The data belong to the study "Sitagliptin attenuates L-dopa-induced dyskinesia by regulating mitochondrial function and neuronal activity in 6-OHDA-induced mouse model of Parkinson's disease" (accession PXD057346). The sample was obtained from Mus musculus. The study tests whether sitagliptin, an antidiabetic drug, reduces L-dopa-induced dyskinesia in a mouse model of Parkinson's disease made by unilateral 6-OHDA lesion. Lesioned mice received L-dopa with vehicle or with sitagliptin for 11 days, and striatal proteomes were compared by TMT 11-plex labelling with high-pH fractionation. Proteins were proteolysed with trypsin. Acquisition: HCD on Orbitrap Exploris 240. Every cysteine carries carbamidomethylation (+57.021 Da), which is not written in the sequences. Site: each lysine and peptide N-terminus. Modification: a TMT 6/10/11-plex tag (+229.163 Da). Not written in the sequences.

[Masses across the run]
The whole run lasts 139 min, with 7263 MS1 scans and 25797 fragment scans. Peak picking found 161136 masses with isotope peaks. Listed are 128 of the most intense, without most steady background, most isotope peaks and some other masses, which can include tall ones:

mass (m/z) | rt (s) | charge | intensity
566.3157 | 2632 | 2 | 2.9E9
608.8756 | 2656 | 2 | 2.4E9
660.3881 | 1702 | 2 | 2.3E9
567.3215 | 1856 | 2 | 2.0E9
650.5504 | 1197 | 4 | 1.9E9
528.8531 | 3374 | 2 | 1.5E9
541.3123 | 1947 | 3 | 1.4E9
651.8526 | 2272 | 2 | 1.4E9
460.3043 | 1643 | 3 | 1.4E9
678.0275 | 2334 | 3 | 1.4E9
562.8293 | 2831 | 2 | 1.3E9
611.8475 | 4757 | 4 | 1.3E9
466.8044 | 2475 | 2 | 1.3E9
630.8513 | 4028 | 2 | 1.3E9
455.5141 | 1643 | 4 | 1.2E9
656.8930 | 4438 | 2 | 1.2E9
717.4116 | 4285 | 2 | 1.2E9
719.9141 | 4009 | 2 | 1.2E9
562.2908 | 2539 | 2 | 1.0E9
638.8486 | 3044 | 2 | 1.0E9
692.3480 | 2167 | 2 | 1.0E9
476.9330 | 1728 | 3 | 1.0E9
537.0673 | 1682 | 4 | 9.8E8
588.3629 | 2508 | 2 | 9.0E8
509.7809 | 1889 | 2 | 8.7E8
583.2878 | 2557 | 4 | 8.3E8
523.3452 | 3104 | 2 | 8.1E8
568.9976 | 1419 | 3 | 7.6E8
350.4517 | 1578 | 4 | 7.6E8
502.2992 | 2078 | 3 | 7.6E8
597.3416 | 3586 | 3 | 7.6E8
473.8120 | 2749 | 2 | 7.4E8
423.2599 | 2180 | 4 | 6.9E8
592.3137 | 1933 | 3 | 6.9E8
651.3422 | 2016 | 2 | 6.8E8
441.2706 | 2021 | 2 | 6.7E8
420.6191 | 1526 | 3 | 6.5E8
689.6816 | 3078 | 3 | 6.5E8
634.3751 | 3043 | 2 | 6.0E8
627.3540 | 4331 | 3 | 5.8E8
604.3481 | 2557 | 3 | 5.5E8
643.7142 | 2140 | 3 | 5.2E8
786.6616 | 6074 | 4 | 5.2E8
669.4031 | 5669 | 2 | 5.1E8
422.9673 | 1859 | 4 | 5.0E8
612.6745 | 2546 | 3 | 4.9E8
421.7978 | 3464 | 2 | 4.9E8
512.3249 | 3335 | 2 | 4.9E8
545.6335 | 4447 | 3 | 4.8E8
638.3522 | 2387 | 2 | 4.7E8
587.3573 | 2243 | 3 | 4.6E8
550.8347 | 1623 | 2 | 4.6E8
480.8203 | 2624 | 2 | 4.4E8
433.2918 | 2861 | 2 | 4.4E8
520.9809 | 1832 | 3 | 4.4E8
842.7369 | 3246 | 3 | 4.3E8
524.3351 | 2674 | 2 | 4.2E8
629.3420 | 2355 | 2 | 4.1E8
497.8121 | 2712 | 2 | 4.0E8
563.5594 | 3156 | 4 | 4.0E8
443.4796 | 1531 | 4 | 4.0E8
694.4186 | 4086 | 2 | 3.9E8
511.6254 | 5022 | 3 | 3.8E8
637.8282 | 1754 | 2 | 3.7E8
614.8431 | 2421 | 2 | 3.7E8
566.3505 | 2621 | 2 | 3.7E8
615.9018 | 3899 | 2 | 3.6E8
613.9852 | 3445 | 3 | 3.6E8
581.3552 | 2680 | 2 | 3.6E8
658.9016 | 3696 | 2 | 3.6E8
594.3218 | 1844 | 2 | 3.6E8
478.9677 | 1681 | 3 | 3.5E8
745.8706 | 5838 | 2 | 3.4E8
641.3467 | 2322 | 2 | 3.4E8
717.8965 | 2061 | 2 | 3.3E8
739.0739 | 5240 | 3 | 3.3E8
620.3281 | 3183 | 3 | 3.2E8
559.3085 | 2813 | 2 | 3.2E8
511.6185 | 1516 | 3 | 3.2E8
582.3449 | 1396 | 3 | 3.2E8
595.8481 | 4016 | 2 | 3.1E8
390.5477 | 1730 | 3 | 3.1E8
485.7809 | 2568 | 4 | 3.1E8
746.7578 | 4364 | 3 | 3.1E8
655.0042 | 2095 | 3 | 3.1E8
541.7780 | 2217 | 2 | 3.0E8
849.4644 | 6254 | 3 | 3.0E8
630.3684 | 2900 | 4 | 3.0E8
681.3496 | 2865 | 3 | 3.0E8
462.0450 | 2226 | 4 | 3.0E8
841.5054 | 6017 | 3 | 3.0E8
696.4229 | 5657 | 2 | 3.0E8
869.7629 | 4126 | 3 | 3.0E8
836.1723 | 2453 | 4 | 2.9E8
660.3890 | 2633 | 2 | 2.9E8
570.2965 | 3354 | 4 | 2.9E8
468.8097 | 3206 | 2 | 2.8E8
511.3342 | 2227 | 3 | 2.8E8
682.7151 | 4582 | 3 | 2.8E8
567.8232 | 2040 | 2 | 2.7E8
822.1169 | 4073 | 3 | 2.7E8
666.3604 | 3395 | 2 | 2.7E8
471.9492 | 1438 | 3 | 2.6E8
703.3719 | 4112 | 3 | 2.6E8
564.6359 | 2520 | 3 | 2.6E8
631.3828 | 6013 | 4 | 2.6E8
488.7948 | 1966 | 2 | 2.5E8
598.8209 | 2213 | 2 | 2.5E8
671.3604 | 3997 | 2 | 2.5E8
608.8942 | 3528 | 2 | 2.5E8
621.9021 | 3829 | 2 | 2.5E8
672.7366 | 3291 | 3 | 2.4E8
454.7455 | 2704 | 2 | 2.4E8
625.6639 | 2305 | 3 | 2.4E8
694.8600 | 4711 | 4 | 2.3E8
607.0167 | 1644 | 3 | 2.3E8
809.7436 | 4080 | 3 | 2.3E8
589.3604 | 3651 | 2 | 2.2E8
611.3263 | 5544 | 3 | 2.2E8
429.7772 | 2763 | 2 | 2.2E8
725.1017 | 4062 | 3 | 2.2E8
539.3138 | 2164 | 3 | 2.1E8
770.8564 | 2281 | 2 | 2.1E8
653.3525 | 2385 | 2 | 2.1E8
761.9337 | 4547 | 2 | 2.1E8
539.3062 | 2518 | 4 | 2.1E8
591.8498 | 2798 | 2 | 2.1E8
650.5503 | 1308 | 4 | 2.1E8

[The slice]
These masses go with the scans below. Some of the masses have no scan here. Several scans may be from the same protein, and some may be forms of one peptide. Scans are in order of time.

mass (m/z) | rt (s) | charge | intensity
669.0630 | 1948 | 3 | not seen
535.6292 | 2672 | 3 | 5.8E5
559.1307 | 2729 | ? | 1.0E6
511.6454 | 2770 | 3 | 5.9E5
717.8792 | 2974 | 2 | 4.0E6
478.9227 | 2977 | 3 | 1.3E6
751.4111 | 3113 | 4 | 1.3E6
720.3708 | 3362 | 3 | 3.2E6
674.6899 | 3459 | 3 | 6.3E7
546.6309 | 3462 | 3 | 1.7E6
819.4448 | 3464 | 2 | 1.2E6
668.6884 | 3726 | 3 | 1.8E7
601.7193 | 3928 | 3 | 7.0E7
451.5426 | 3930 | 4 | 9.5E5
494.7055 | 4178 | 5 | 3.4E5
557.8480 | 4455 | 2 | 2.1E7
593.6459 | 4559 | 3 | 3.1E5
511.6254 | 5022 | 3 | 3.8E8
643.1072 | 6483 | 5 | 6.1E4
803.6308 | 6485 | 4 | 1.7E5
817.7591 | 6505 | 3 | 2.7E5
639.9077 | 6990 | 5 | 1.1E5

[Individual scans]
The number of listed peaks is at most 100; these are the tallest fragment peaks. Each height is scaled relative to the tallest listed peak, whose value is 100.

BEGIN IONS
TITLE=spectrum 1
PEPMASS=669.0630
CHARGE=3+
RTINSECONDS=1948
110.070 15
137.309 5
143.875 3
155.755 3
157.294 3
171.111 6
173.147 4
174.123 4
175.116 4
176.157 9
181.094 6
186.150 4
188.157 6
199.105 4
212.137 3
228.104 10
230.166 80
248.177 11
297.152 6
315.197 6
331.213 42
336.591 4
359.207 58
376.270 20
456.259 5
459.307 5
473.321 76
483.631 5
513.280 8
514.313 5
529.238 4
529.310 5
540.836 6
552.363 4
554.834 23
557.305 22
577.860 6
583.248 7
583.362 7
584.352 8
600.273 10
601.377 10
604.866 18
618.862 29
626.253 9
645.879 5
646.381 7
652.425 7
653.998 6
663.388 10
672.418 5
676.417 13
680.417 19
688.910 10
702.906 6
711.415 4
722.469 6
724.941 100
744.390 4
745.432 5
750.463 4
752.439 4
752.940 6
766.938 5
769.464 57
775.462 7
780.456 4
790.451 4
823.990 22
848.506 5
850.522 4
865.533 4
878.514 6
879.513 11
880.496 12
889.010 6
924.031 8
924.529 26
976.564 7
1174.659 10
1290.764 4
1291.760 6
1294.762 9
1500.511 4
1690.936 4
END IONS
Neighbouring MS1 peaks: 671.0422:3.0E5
Fragment ions: 376.27 y1+ | 473.32 y2+ | 601.38 y3+ | 672.42 y4+ | 769.46 y5+ | 676.42 y8++ | 724.94 y9++ | 483.63 y9+++ | 775.46 y10++ | 823.99 y11++ | 359.21 b1+ | 456.26 b2+ | 557.31 b3+ | 554.83 b6++ | 618.86 b7++ | 702.91 b9++ | 766.94 b10++ | 584.35 y3-NH3+ | 752.44 y5-NH3+ | 880.50 y6-NH3+ | 331.21 a1+ | 529.31 a3+ | 663.39 prec-NH3+++ | 171.11 int PT-CO | 181.09 int PT-H2O | 199.11 int PT | 297.15 int QPA | 552.36 int PPK | 680.42 int PPKQ | 750.46 int PTPPK | 848.51 int PPKQPA | 878.51 int PTPPKQ | 879.51 int PKQPAQ | 230.17 whole tag
Rank 1: EPTPPKQPAQPK
Chance of being right: 99%
Protein: Prosaposin (Psap, Q61207)

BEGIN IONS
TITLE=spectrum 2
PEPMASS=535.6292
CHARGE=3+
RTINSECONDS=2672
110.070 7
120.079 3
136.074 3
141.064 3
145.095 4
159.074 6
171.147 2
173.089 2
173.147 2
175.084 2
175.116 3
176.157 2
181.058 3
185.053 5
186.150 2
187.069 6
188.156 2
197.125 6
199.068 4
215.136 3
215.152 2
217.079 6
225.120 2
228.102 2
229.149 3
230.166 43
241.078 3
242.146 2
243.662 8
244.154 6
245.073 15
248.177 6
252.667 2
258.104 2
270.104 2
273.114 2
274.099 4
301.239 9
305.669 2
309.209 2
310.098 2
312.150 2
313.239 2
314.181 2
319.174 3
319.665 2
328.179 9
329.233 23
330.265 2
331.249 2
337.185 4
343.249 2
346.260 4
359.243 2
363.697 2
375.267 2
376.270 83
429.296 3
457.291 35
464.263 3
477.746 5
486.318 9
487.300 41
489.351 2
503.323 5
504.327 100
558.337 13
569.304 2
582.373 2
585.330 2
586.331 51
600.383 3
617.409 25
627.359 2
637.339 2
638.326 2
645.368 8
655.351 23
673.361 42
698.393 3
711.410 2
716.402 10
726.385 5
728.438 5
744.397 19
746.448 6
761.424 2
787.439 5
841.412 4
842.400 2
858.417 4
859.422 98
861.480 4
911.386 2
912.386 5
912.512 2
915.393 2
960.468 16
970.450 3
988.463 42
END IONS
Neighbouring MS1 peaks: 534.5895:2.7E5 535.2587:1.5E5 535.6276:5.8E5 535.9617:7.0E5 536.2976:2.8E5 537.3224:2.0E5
Fragment ions: 376.27 y1+ | 504.33 y2+ | 252.67 y2++ | 617.41 y3+ | 309.21 y3++ | 746.45 y4+ | 861.48 y5+ | 329.23 b1+ | 457.29 b2+ | 586.33 b3+ | 673.36 b4+ | 744.40 b5+ | 859.42 b6+ | 988.46 b7+ | 359.24 y1-NH3+ | 486.32 y2-H2O+ | 487.30 y2-NH3+ | 244.15 y2-NH3++ | 600.38 y3-NH3+ | 728.44 y4-H2O+ | 569.30 b3-NH3+ | 655.35 b4-H2O+ | 726.39 b5-H2O+ | 841.41 b6-H2O+ | 842.40 b6-NH3+ | 970.45 b7-H2O+ | 301.24 a1+ | 429.30 a2+ | 558.34 a3+ | 645.37 a4+ | 716.40 a5+ | 960.47 a7+ | 141.06 int SA-H2O | 159.07 int SA | 187.07 int AD | 199.07 int ES-H2O | 217.08 int ES | 242.15 int LQ | 245.07 int DE | 258.10 int QE | 274.10 int SAD | 230.17 whole tag
Rank 1: VQESADELQK
Chance of being right: 99%
Protein: ADP-ribosylation factor 5 (Arf5, P84084)

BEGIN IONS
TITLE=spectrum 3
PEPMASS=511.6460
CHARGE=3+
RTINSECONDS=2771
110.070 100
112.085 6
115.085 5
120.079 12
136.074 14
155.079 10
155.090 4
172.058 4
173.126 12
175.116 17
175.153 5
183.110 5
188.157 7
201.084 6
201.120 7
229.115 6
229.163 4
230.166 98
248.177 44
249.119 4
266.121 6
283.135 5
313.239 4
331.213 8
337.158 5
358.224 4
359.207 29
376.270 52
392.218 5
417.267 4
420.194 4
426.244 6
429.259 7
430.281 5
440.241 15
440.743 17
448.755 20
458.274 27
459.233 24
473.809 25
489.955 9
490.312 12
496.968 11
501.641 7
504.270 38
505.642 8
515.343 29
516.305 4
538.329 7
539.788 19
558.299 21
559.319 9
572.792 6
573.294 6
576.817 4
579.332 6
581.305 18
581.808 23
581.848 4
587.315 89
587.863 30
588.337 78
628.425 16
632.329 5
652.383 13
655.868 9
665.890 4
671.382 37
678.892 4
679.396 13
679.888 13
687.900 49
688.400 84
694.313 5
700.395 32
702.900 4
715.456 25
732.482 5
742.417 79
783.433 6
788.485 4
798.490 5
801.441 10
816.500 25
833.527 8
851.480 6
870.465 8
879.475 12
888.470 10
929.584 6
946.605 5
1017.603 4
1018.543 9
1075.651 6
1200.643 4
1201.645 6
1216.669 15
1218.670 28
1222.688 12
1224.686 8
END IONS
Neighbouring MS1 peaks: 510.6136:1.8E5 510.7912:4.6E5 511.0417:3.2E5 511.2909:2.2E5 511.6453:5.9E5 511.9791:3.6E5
Fragment ions: 376.27 y1+ | 732.48 y4+ | 833.53 y5+ | 417.27 y5++ | 946.61 y6+ | 473.81 y6++ | 1075.65 y7+ | 538.33 y7++ | 587.86 y8++ | 359.21 b1+ | 458.27 b2+ | 587.32 b3+ | 700.40 b4+ | 801.44 b5+ | 888.47 b6+ | 579.33 b8++ | 515.34 y2-NH3+ | 628.43 y3-NH3+ | 715.46 y4-NH3+ | 816.50 y5-NH3+ | 929.58 y6-NH3+ | 783.43 b5-H2O+ | 870.47 b6-H2O+ | 331.21 a1+ | 430.28 a2+ | 559.32 a3+ | 505.64 prec-H2O+++ | 112.09 immonium R-NH3 | 230.17 whole tag
Rank 1: EVEITSLRK
Chance of being right: 99%
Protein: GRIP and coiled-coil domain-containing protein 1 (Gcc1, Q9D4H2)
Apparently also in the isolation window: NDVLAHQATVATVNK/4 at m/z 510.54, with 459.23 b2+ | 490.31 y2+ | 558.30 b3+ | 671.38 b4+ | 742.42 b5+ | 879.48 b6+

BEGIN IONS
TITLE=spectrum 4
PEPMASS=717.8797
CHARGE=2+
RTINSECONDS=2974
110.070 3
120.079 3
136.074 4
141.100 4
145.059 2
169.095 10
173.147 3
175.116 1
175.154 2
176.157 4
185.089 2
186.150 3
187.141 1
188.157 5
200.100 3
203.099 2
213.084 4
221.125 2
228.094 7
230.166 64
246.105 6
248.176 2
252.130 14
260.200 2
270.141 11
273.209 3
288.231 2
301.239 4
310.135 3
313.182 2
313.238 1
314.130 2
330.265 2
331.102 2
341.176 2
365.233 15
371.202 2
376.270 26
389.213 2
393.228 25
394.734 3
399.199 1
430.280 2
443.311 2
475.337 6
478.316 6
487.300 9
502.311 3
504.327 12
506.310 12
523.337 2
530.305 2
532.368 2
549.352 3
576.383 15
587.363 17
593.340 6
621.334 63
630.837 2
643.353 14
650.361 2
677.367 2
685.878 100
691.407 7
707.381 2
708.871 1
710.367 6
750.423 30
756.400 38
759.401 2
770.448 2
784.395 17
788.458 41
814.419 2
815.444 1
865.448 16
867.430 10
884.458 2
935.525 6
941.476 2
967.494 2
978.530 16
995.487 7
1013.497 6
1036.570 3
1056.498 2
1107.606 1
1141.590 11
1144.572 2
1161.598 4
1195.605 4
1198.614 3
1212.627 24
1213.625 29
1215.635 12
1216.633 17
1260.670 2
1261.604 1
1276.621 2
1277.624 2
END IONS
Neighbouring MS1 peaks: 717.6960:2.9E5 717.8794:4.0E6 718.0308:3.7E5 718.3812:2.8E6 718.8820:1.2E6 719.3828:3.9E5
Fragment ions: 376.27 y1+ | 504.33 y2+ | 814.42 y4+ | 393.23 b1+ | 506.31 b2+ | 621.33 b3+ | 784.40 b4+ | 487.30 y2-NH3+ | 587.36 y3-CH4SO+ | 750.42 y4-CH4SO+ | 399.20 y4-NH3++ | 865.45 y5-CH4SO+ | 978.53 y6-CH4SO+ | 867.43 b5-CH4SO+ | 995.49 b6-CH4SO+ | 365.23 a1+ | 478.32 a2+ | 593.34 a3+ | 756.40 a4+ | 685.88 prec-CH4SO++ | 708.87 prec-H2O++ | 136.07 immonium Y | 230.17 whole tag
Rank 1: YLDYM(ox)QK
Chance of being right: 99%
Protein: Serine beta-lactamase-like protein LACTB, mitochondrial (Lactb, Q9EP89)

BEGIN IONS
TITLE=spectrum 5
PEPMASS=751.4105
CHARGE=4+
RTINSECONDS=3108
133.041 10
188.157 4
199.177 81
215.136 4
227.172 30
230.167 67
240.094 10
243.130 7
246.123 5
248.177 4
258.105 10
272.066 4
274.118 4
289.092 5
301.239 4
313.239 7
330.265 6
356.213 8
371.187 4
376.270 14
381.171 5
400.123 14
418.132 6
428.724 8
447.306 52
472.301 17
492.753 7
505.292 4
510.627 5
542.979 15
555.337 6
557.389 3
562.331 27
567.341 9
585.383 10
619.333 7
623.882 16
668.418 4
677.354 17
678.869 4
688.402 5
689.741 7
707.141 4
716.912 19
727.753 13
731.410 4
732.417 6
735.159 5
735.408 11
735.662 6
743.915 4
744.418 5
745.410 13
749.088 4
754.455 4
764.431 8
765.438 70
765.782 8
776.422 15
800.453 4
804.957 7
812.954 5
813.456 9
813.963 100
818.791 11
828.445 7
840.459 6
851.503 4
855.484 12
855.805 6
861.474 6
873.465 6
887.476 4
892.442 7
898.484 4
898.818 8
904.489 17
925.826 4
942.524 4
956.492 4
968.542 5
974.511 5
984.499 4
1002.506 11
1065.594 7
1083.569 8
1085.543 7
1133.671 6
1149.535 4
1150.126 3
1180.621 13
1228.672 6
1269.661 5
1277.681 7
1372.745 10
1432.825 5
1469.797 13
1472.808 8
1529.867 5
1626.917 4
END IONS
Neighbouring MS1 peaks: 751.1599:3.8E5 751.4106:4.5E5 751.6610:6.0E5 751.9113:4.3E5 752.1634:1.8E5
Fragment ions: no assignments
Rank 1: no confident match

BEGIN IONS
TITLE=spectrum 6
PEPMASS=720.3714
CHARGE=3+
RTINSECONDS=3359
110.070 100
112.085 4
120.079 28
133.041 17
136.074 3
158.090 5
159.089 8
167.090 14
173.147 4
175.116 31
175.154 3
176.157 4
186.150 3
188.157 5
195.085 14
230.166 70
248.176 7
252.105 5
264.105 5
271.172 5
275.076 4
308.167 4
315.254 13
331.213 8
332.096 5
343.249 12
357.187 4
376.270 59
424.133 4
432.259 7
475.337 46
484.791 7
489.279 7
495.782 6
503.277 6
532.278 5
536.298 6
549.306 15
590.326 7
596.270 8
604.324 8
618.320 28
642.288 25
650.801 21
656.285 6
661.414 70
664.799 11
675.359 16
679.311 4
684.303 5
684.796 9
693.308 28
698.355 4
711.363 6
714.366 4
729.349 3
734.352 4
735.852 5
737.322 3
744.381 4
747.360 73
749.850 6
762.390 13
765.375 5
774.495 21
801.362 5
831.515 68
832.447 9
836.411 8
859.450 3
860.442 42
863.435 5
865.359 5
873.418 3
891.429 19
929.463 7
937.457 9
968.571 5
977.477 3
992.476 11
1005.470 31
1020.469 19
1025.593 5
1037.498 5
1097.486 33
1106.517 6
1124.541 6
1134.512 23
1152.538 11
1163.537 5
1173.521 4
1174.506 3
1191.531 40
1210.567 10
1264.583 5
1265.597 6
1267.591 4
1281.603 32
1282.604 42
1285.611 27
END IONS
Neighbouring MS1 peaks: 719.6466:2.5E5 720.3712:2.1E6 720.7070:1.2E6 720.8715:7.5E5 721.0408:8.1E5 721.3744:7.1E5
Fragment ions: 376.27 y1+ | 475.34 y2+ | 661.41 y3+ | 774.50 y4+ | 831.52 y5+ | 968.57 y6+ | 484.79 y6++ | 1025.59 y7+ | 331.21 b1+ | 432.26 b2+ | 489.28 b3+ | 618.32 b4+ | 747.36 b5+ | 860.44 b6+ | 1020.47 b7+ | 1134.51 b8+ | 1191.53 b9+ | 664.80 b10++ | 693.31 b11++ | 749.85 b12++ | 762.39 y11-H2O++ | 729.35 b5-H2O+ | 1173.52 b9-H2O+ | 1174.51 b9-NH3+ | 656.29 b10-NH3++ | 684.30 b11-H2O++ | 684.80 b11-NH3++ | 590.33 a4+ | 832.45 a6+ | 992.48 a7+ | 1106.52 a8+ | 1163.54 a9+ | 714.37 prec-H2O+++ | 167.09 int GH-CO | 195.09 int GH | 252.11 int GHG | 275.08 int CN | 308.17 int HGL | 332.10 int CNG | 357.19 int GLW | 110.07 immonium H | 133.04 immonium C(cam) | 159.09 immonium W | 230.17 whole tag
Rank 1: TTGEELCNGHGLWVK
Chance of being right: 99%
Protein: E3 ubiquitin-protein ligase HECTD3 (Hectd3, Q3U487)

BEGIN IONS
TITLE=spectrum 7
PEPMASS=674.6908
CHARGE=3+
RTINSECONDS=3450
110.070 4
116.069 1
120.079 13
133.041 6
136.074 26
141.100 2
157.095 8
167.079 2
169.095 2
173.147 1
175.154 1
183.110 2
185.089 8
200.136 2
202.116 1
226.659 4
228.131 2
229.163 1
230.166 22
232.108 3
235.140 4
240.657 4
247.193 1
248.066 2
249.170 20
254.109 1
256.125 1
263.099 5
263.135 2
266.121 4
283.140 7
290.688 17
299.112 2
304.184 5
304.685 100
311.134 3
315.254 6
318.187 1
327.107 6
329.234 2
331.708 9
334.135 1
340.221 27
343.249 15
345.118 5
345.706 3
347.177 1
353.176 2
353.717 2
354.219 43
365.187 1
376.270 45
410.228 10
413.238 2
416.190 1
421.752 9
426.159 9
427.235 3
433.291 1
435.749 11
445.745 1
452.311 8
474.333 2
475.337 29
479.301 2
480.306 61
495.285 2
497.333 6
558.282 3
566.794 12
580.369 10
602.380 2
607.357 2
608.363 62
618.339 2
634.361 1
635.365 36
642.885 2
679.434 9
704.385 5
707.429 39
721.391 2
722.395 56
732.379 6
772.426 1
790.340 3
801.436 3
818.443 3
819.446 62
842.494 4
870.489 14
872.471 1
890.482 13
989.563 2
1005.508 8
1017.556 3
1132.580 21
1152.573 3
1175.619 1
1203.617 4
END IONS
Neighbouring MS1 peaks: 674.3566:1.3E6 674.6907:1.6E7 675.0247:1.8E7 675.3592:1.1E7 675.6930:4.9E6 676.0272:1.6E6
Fragment ions: 376.27 y1+ | 475.34 y2+ | 635.37 y3+ | 318.19 y3++ | 722.40 y4+ | 819.45 y5+ | 410.23 y5++ | 890.48 y6+ | 445.75 y6++ | 1005.51 y7+ | 1152.57 y8+ | 343.25 b1+ | 480.31 b2+ | 240.66 b2++ | 608.36 b3+ | 304.69 b3++ | 707.43 b4+ | 354.22 b4++ | 870.49 b5+ | 435.75 b5++ | 1017.56 b6+ | 1132.58 b7+ | 566.79 b7++ | 1203.62 b8+ | 618.34 y3-NH3+ | 704.39 y4-H2O+ | 801.44 y5-H2O+ | 872.47 y6-H2O+ | 345.71 b4-NH3++ | 427.24 b5-NH3++ | 558.28 b7-NH3++ | 315.25 a1+ | 452.31 a2+ | 580.37 a3+ | 679.43 a4+ | 842.49 a5+ | 989.56 a6+ | 1175.62 a8+ | 141.10 int AP-CO | 157.10 int PS-CO | 167.08 int PS-H2O | 169.10 int AP | 185.09 int PS | 200.14 int QV-CO | 228.13 int QV | 235.14 int VY-CO | 248.07 int SC | 256.13 int APS | 263.10 int FD | 263.14 int VY | 266.12 int HQ | 283.14 int YF-CO | 311.13 int YF | 327.11 int PSC-H2O | 334.14 int FDA | 345.12 int PSC | 365.19 int HQV | 426.16 int YFD | 110.07 immonium H | 120.08 immonium F | 133.04 immonium C(cam) | 136.07 immonium Y | 230.17 whole tag
Rank 1: LHQVYFDAPSCVK
Chance of being right: 99%
Protein: Synaptophysin (Syp, Q62277)

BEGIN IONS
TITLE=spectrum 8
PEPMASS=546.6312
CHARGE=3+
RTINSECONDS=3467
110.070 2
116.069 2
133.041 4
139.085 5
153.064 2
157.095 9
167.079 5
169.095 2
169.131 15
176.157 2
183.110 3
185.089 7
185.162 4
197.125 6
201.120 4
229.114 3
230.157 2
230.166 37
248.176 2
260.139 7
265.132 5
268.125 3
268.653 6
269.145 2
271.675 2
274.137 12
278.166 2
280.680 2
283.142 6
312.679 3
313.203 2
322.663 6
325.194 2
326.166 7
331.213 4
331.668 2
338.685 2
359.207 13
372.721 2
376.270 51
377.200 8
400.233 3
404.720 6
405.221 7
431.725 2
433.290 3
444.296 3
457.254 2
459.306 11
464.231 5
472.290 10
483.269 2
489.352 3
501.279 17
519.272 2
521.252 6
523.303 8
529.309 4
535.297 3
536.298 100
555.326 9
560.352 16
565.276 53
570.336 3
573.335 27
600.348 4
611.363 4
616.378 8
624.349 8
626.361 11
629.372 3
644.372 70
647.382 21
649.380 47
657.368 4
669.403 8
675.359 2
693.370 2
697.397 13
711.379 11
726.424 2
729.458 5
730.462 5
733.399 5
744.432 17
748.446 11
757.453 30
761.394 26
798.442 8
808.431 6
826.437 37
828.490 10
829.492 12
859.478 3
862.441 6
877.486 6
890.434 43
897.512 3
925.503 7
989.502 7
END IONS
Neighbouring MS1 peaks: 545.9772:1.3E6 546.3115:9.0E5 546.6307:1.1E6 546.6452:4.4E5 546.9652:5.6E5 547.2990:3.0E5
Fragment ions: 376.27 y1+ | 536.30 y2+ | 268.65 y2++ | 649.38 y3+ | 325.19 y3++ | 748.45 y4+ | 877.49 y5+ | 377.20 b1+ | 464.23 b2+ | 565.28 b3+ | 761.39 b5+ | 890.43 b6+ | 989.50 b7+ | 519.27 y2-NH3+ | 260.14 y2-NH3++ | 859.48 y5-H2O+ | 400.23 b2-CH4SO+ | 501.28 b3-CH4SO+ | 697.40 b5-CH4SO+ | 826.44 b6-CH4SO+ | 925.50 b7-CH4SO+ | 733.40 a5+ | 862.44 a6+ | 326.17 int PVE | 133.04 immonium C(cam) | 230.17 whole tag
Rank 1: M(ox)STPVEVLCK
Chance of being right: 99%
Protein: Casein kinase I isoform alpha (Csnk1a1, Q8BK63)

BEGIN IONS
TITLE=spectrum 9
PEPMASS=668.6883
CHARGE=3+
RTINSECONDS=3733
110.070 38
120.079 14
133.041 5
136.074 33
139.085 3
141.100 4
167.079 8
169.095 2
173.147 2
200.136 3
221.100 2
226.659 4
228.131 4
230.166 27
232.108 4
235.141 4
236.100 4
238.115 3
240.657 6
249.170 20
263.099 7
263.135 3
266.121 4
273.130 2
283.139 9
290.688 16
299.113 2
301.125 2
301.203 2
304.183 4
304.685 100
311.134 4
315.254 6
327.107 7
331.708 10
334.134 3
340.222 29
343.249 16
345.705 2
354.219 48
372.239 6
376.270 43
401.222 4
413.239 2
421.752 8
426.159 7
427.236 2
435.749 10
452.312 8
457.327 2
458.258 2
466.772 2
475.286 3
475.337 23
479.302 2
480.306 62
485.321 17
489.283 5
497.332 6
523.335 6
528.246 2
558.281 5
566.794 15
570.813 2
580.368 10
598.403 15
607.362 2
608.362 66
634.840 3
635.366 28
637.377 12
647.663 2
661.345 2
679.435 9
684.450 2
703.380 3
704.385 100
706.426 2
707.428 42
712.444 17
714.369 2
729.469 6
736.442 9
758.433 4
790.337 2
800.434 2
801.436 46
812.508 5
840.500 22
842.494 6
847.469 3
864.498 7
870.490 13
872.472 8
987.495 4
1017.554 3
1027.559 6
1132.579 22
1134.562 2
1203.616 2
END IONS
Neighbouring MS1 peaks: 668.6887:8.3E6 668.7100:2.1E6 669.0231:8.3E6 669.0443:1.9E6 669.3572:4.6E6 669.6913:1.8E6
Compared with scan 7, the neutral mass is about 18.01 Da lighter. Recurring here: scan 7's b5++, b6+, b7+, b7++, b8+, y1+, y2+ and y3+. Shifted by that mass, divided by the ion's charge: that scan's y4+ to 704.39, y5+ to 801.44, y5++ to 401.22, y6+ to 872.47, y7+ to 987.50.
Fragment ions: 376.27 y1+ | 475.34 y2+ | 635.37 y3+ | 704.39 y4+ | 801.44 y5+ | 401.22 y5++ | 872.47 y6+ | 987.50 y7+ | 1134.56 y8+ | 343.25 b1+ | 480.31 b2+ | 240.66 b2++ | 608.36 b3+ | 304.69 b3++ | 707.43 b4+ | 354.22 b4++ | 870.49 b5+ | 435.75 b5++ | 1017.55 b6+ | 1132.58 b7+ | 566.79 b7++ | 1203.62 b8+ | 457.33 y2-H2O+ | 345.71 b4-NH3++ | 427.24 b5-NH3++ | 558.28 b7-NH3++ | 315.25 a1+ | 452.31 a2+ | 580.37 a3+ | 679.44 a4+ | 842.49 a5+ | 139.09 int PS(-h2o)-CO | 141.10 int AP-CO | 167.08 int PS(-h2o) | 169.10 int AP | 200.14 int QV-CO | 228.13 int QV | 235.14 int VY-CO | 238.12 int APS(-h2o) | 263.10 int FD | 263.14 int VY | 266.12 int HQ | 283.14 int YF-CO | 311.13 int YF | 327.11 int PS(-h2o)C | 334.13 int FDA | 426.16 int YFD | 528.25 int HQVY | 110.07 immonium H | 120.08 immonium F | 133.04 immonium C(cam) | 136.07 immonium Y | 230.17 whole tag
Rank 1: LHQVYFDAPS(-h2o)CVK
Chance of being right: 90%
Protein: Synaptophysin (Syp, Q62277)

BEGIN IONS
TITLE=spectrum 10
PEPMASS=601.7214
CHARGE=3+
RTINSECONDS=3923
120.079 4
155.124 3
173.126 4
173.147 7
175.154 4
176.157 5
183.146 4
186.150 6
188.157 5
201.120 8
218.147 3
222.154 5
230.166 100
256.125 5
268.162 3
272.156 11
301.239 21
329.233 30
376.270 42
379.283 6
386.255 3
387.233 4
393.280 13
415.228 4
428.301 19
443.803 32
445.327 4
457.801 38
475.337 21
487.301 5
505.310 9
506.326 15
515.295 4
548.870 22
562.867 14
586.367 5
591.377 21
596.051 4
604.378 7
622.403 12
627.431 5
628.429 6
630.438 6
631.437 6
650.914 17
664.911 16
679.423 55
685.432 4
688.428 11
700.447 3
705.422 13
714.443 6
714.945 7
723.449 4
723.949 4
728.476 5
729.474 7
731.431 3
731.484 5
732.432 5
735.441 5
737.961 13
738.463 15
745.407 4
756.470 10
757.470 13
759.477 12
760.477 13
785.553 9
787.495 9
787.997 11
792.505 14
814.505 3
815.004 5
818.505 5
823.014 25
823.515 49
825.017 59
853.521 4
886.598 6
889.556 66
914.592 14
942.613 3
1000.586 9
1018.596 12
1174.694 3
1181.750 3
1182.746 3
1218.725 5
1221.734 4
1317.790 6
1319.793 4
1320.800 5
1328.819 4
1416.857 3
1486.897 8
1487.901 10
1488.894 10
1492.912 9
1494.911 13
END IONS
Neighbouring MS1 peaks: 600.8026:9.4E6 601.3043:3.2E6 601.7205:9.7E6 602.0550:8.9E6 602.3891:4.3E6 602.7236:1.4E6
Fragment ions: 376.27 y1+ | 475.34 y2+ | 622.40 y3+ | 679.42 y4+ | 792.51 y5+ | 889.56 y6+ | 1018.60 y7+ | 688.43 y8++ | 737.96 y9++ | 329.23 b1+ | 428.30 b2+ | 785.55 b3+ | 393.28 b3++ | 914.59 b4+ | 457.80 b4++ | 506.33 b5++ | 562.87 b6++ | 1181.75 b7+ | 591.38 b7++ | 1328.82 b8+ | 664.91 b8++ | 714.44 b9++ | 1000.59 y7-H2O+ | 301.24 a1+ | 886.60 a4+ | 268.16 int PLG | 415.23 int PLGF | 487.30 int KE | 586.37 int VKE | 120.08 immonium F | 230.17 whole tag | 714.95 b9++ 13C | 738.46 y9++ 13C | 1182.75 b7+ 13C
Rank 1: VVKEPLGFVK
Chance of being right: 99%
Protein: Synaptophysin (Syp, Q62277)

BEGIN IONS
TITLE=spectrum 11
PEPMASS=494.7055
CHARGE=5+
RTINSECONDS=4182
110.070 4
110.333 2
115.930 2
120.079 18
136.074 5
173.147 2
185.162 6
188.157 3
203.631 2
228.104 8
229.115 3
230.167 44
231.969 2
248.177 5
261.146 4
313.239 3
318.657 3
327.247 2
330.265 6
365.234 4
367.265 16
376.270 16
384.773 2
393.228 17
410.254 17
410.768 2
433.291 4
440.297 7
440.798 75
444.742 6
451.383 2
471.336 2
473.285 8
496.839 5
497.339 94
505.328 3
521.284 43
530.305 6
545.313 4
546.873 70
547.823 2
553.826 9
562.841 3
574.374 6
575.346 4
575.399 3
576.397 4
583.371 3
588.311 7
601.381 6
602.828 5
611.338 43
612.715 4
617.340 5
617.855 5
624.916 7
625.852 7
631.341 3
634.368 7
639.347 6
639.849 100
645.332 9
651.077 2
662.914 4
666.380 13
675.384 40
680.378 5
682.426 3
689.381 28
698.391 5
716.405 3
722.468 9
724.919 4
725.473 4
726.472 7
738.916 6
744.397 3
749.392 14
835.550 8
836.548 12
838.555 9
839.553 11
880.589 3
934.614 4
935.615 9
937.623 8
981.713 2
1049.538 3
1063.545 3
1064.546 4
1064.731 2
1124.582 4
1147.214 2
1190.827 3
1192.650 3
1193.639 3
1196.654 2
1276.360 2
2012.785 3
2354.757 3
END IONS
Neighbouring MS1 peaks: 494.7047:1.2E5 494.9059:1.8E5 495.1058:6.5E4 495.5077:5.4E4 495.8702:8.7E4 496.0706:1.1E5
Fragment ions: 376.27 y1+ | 367.27 y2++ | 880.59 y3+ | 440.80 y3++ | 497.34 y4++ | 546.87 y5++ | 624.92 y7++ | 682.43 y8++ | 574.37 y9+++ | 612.72 y10+++ | 393.23 b1+ | 521.28 b2+ | 634.37 b3+ | 749.39 b4+ | 553.83 b5++ | 611.34 b6++ | 639.85 b7++ | 689.38 b8++ | 738.92 b9++ | 617.34 b3-NH3+ | 545.31 b5-NH3++ | 602.83 b6-NH3++ | 631.34 b7-NH3++ | 680.38 b8-H2O++ | 365.23 a1+ | 229.12 int LD | 473.29 int DK | 505.33 int FK | 530.31 int KDG | 588.31 int DKD | 645.33 int DKDG | 120.08 immonium F | 136.07 immonium Y | 230.17 whole tag
Rank 1: YQLDKDGVVLFKK
Chance of being right: 99%
Protein: Protein disulfide-isomerase (P4hb, P09103)

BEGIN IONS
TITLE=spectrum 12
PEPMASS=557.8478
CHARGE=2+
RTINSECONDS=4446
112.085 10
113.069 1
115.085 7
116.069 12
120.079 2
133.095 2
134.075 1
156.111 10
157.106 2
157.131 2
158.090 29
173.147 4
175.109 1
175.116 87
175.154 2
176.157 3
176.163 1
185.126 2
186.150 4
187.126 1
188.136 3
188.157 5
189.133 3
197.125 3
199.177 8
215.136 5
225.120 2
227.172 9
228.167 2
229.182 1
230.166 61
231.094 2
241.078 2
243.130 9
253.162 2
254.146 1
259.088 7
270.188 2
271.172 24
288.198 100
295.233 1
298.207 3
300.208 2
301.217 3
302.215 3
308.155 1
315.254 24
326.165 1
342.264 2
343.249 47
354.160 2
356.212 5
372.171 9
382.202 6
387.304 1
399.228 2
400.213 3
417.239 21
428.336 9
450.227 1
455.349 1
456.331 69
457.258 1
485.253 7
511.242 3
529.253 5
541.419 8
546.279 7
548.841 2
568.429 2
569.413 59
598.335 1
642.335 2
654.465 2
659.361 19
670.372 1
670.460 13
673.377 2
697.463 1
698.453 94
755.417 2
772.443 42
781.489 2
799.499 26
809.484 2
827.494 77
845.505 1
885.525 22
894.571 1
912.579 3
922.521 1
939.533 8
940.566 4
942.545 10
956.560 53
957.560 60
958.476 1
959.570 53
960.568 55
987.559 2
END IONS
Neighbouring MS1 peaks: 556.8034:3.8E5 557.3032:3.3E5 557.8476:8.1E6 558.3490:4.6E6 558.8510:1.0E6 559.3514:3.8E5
Fragment ions: 175.12 y1+ | 288.20 y2+ | 417.24 y3+ | 546.28 y4+ | 659.36 y5+ | 772.44 y6+ | 343.25 b1+ | 456.33 b2+ | 569.41 b3+ | 698.45 b4+ | 827.49 b5+ | 157.11 y1-H2O+ | 158.09 y1-NH3+ | 270.19 y2-H2O+ | 271.17 y2-NH3+ | 399.23 y3-H2O+ | 400.21 y3-NH3+ | 529.25 y4-NH3+ | 642.34 y5-NH3+ | 755.42 y6-NH3+ | 809.48 b5-H2O+ | 315.25 a1+ | 428.34 a2+ | 541.42 a3+ | 670.46 a4+ | 799.50 a5+ | 548.84 prec-H2O++ | 199.18 int LI-CO | 215.14 int IE-CO | 225.12 int IE-H2O | 227.17 int LI | 231.09 int EE-CO | 241.08 int EE-H2O | 243.13 int IE | 259.09 int EE | 354.16 int IEE-H2O | 356.21 int LIE | 372.17 int IEE | 485.25 int LIEE | 112.09 immonium R-NH3 | 230.17 whole tag
Rank 1: LLIEELR
Chance of being right: 90%
Not ruled out: LILEELR (10%)
Leucine and isoleucine cannot be told apart here.
Protein: N-acetyl-D-glucosamine kinase (Nagk, Q9QZ08) (or a close relative)

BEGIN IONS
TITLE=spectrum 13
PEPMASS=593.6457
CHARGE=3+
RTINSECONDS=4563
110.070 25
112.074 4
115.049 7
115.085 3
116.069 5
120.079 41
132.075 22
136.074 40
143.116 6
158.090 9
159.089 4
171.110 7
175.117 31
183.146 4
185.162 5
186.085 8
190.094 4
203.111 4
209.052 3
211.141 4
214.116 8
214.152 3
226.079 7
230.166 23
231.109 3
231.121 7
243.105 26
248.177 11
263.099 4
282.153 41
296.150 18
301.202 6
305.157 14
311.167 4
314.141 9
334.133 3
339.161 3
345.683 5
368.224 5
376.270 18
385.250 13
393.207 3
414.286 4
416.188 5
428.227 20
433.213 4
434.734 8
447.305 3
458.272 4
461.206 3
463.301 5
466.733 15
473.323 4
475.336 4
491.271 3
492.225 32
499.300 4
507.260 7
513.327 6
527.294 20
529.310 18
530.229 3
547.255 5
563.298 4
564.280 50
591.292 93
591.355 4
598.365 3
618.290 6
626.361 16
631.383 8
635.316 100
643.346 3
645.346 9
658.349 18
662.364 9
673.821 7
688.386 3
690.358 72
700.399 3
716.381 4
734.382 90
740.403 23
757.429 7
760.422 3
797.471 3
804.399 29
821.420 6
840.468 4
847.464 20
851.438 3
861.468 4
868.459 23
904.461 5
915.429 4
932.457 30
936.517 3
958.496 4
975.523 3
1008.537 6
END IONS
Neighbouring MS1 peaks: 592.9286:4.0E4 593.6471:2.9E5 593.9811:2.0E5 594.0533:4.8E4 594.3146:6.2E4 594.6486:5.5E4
Fragment ions: 175.12 y1+ | 507.26 y4+ | 564.28 y5+ | 635.32 y6+ | 734.38 y7+ | 847.46 y8+ | 975.52 y9+ | 492.23 b2+ | 591.29 b3+ | 690.36 b4+ | 804.40 b5+ | 932.46 b6+ | 158.09 y1-NH3+ | 305.16 y2-NH3+ | 433.21 y3-NH3+ | 547.26 y5-NH3+ | 618.29 y6-NH3+ | 958.50 y9-NH3+ | 428.23 b2-CH4SO+ | 527.29 b3-CH4SO+ | 626.36 b4-CH4SO+ | 740.40 b5-CH4SO+ | 868.46 b6-CH4SO+ | 915.43 b6-NH3+ | 563.30 a3+ | 662.36 a4+ | 904.46 a6+ | 115.05 int GG | 143.12 int VA-CO | 171.11 int VA | 186.09 int GQ | 214.12 int VN | 243.11 int NQ | 314.14 int AGGQ | 120.08 immonium F | 230.17 whole tag
Rank 1: M(ox)DVVNQLVAGGQFR
Chance of being right: 99%
Protein: Synaptophysin (Syp, Q62277)

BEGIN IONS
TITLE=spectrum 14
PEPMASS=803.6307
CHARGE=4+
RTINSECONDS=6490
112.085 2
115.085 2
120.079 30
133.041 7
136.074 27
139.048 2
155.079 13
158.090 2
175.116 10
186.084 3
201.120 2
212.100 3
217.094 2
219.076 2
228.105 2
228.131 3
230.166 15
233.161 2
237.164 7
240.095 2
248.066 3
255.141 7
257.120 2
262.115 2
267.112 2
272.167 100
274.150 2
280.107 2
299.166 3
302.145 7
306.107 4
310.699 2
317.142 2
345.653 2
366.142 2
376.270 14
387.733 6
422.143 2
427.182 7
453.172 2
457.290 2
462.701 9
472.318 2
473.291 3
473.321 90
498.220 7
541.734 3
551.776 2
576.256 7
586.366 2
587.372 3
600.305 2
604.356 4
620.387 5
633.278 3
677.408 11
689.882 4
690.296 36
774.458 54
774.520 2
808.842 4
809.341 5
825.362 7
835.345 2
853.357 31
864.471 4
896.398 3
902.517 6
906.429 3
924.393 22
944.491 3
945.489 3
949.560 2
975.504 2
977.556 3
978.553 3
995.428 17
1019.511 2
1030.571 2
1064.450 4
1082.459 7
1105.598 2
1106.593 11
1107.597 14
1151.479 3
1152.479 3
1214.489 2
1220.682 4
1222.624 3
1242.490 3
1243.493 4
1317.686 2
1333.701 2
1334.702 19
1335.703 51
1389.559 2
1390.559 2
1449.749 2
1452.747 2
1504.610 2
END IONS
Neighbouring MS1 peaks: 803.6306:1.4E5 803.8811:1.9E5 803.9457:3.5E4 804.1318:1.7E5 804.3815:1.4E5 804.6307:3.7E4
Fragment ions: 376.27 y1+ | 473.32 y2+ | 237.16 y2++ | 620.39 y3+ | 310.70 y3++ | 677.41 y4+ | 774.46 y5+ | 387.73 y5++ | 902.52 y7+ | 1030.57 y8+ | 576.26 b3+ | 633.28 b4+ | 690.30 b5+ | 853.36 b6+ | 924.39 b7+ | 995.43 b8+ | 1082.46 b9+ | 1242.49 b10+ | 1389.56 b11+ | 835.35 b6-H2O+ | 1064.45 b9-H2O+ | 825.36 a6+ | 896.40 a7+ | 1214.49 a10+ | 155.08 int PG | 158.09 int QG-CO | 186.08 int QG | 201.12 int LS | 219.08 int AM(ox) | 228.13 int NL | 248.07 int SC | 257.12 int QGA | 262.12 int FN | 299.17 int LQG | 302.15 int PGF | 306.11 int SAM(ox) | 366.14 int AM(ox)F | 422.14 int CFN | 453.17 int SAM(ox)F | 120.08 immonium F | 133.04 immonium C(cam) | 136.07 immonium Y | 230.17 whole tag | 1243.49 b10+ 13C | 1390.56 b11+ 13C
Rank 1: ACDGGYAASCFNLSAM(ox)FLQGAPGFPK
Chance of being right: 99%
Protein: Cytochrome c oxidase assembly factor 7 (Coa7, Q921H9)

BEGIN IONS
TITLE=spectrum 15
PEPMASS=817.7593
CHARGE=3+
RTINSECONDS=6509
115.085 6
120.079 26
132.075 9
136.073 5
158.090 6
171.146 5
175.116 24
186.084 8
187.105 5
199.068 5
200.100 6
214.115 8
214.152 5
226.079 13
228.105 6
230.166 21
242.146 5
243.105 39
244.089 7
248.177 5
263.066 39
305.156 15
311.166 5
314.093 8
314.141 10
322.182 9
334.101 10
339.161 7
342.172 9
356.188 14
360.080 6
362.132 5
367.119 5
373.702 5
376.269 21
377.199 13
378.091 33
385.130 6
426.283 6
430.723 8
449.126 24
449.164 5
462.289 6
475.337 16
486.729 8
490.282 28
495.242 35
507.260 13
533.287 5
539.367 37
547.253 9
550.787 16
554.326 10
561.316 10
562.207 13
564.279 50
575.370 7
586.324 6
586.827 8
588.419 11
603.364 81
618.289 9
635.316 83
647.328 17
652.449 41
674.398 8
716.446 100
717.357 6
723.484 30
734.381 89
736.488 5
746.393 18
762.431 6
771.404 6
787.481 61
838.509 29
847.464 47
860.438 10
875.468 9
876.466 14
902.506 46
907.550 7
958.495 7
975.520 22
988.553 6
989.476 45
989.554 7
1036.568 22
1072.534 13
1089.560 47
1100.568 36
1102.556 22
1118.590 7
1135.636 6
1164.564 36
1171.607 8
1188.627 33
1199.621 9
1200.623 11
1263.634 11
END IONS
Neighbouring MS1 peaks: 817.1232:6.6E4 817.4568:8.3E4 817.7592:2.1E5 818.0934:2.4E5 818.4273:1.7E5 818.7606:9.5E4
Relative to scan 13, this peptide measures about 672.34 Da heavier. The peaks in common include that scan's y1+, y4+, y5+, y6+, y7+, y8+ and y9+. Moved by the same mass: that scan's b2+ to 1164.56 (b8+ here), b3+ to 1263.63 (b9+ here).
Fragment ions: 175.12 y1+ | 322.18 y2+ | 507.26 y4+ | 564.28 y5+ | 635.32 y6+ | 734.38 y7+ | 847.46 y8+ | 975.52 y9+ | 1089.56 y10+ | 1188.63 y11+ | 377.20 b1+ | 490.28 b2+ | 603.36 b3+ | 716.45 b4+ | 787.48 b5+ | 902.51 b6+ | 1164.56 b8+ | 1263.63 b9+ | 158.09 y1-NH3+ | 305.16 y2-NH3+ | 547.25 y5-NH3+ | 618.29 y6-NH3+ | 717.36 y7-NH3+ | 958.50 y9-NH3+ | 1072.53 y10-NH3+ | 1171.61 y11-NH3+ | 426.28 b2-CH4SO+ | 539.37 b3-CH4SO+ | 652.45 b4-CH4SO+ | 723.48 b5-CH4SO+ | 838.51 b6-CH4SO+ | 1100.57 b8-CH4SO+ | 462.29 a2+ | 575.37 a3+ | 186.08 int GQ | 214.12 int VN | 214.15 int QL-CO | 242.15 int QL | 243.11 int NQ | 263.07 int DM(ox) | 314.14 int AGGQ | 334.10 int ADM(ox) | 342.17 int VNQ | 356.19 int NQL | 362.13 int M(ox)DV | 378.09 int DM(ox)D | 449.13 int ADM(ox)D | 120.08 immonium F | 230.17 whole tag
Rank 1: M(ox)LLLADM(ox)DVVNQLVAGGQFR
Chance of being right: 99%
Protein: Synaptophysin (Syp, Q62277)

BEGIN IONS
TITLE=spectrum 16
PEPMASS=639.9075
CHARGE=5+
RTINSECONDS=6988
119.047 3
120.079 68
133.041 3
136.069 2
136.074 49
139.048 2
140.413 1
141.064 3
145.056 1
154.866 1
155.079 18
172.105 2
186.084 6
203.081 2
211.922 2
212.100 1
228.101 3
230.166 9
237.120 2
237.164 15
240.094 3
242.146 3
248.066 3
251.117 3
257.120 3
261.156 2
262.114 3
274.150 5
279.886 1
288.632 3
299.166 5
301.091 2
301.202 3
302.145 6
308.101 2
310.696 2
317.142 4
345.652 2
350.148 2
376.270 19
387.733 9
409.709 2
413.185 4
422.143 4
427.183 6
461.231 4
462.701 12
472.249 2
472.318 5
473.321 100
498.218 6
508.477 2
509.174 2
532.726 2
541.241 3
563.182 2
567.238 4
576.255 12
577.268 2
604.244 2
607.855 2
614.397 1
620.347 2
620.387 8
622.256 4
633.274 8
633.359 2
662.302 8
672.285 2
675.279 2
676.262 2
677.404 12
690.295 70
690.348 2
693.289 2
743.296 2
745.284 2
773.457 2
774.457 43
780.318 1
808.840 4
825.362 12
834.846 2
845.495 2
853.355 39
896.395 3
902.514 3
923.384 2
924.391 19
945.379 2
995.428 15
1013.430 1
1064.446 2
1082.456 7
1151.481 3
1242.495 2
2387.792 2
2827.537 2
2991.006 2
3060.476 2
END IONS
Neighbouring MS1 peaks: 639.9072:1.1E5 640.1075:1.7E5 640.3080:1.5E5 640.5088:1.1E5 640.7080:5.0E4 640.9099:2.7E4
Relative to scan 14, the neutral mass is about 15.99 Da lighter. The peaks in common include that scan's y2+, y2++, y3+, y3++, y4+, y5+, y5++ and y7+.
Fragment ions: 376.27 y1+ | 473.32 y2+ | 237.16 y2++ | 620.39 y3+ | 310.70 y3++ | 677.40 y4+ | 774.46 y5+ | 387.73 y5++ | 845.50 y6+ | 902.51 y7+ | 301.20 b1+ | 461.23 b2+ | 576.26 b3+ | 633.27 b4+ | 690.30 b5+ | 853.36 b6+ | 924.39 b7+ | 995.43 b8+ | 1082.46 b9+ | 1242.50 b10+ | 672.29 b5-H2O+ | 1064.45 b9-H2O+ | 662.30 a5+ | 825.36 a6+ | 896.40 a7+ | 155.08 int PG | 186.08 int QG | 203.08 int AM | 242.15 int LQ | 248.07 int SC | 257.12 int QGA | 261.16 int FL | 262.11 int FN | 299.17 int LQG | 302.15 int PGF | 308.10 int CF | 350.15 int AMF | 422.14 int CFN | 509.17 int SCFN | 120.08 immonium F | 133.04 immonium C(cam) | 136.07 immonium Y | 230.17 whole tag
Rank 1: ACDGGYAASCFNLSAMFLQGAPGFPK
Chance of being right: 99%
Protein: Cytochrome c oxidase assembly factor 7 (Coa7, Q921H9)

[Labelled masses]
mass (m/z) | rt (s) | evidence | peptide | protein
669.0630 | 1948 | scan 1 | EPTPPKQPAQPK | Psap
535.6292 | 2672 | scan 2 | VQESADELQK | Arf5
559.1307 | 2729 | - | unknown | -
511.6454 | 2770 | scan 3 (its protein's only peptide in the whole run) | EVEITSLRK | Gcc1 (rests on one peptide)
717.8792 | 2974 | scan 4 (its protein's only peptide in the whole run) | YLDYM(ox)QK | Lactb (rests on one peptide)
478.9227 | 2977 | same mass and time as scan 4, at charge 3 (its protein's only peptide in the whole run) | YLDYM(ox)QK | Lactb (rests on one peptide)
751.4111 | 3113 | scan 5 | unknown | -
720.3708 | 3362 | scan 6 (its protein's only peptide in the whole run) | TTGEELCNGHGLWVK | Hectd3 (rests on one peptide)
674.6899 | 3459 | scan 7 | LHQVYFDAPSCVK | Syp
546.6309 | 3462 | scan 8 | M(ox)STPVEVLCK | Csnk1a1
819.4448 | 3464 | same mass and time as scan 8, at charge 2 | M(ox)STPVEVLCK | Csnk1a1
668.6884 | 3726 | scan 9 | LHQVYFDAPS(-h2o)CVK | Syp
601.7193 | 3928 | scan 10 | VVKEPLGFVK | Syp
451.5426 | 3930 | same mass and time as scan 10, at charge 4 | VVKEPLGFVK | Syp
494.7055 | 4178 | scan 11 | YQLDKDGVVLFKK | P4hb
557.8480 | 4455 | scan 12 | LLIEELR | Nagk (or a close relative)
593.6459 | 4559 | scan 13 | M(ox)DVVNQLVAGGQFR | Syp
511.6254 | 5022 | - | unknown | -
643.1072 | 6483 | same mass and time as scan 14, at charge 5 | ACDGGYAASCFNLSAM(ox)FLQGAPGFPK | Coa7
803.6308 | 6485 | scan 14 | ACDGGYAASCFNLSAM(ox)FLQGAPGFPK | Coa7
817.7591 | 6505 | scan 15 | M(ox)LLLADM(ox)DVVNQLVAGGQFR | Syp
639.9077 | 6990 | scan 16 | ACDGGYAASCFNLSAMFLQGAPGFPK | Coa7

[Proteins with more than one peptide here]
- Scans 7, 9, 10, 13 and 15: 4 peptides of Synaptophysin (Syp, Q62277). These scans cover residues 1-30 and 77-89 of its 314 residues.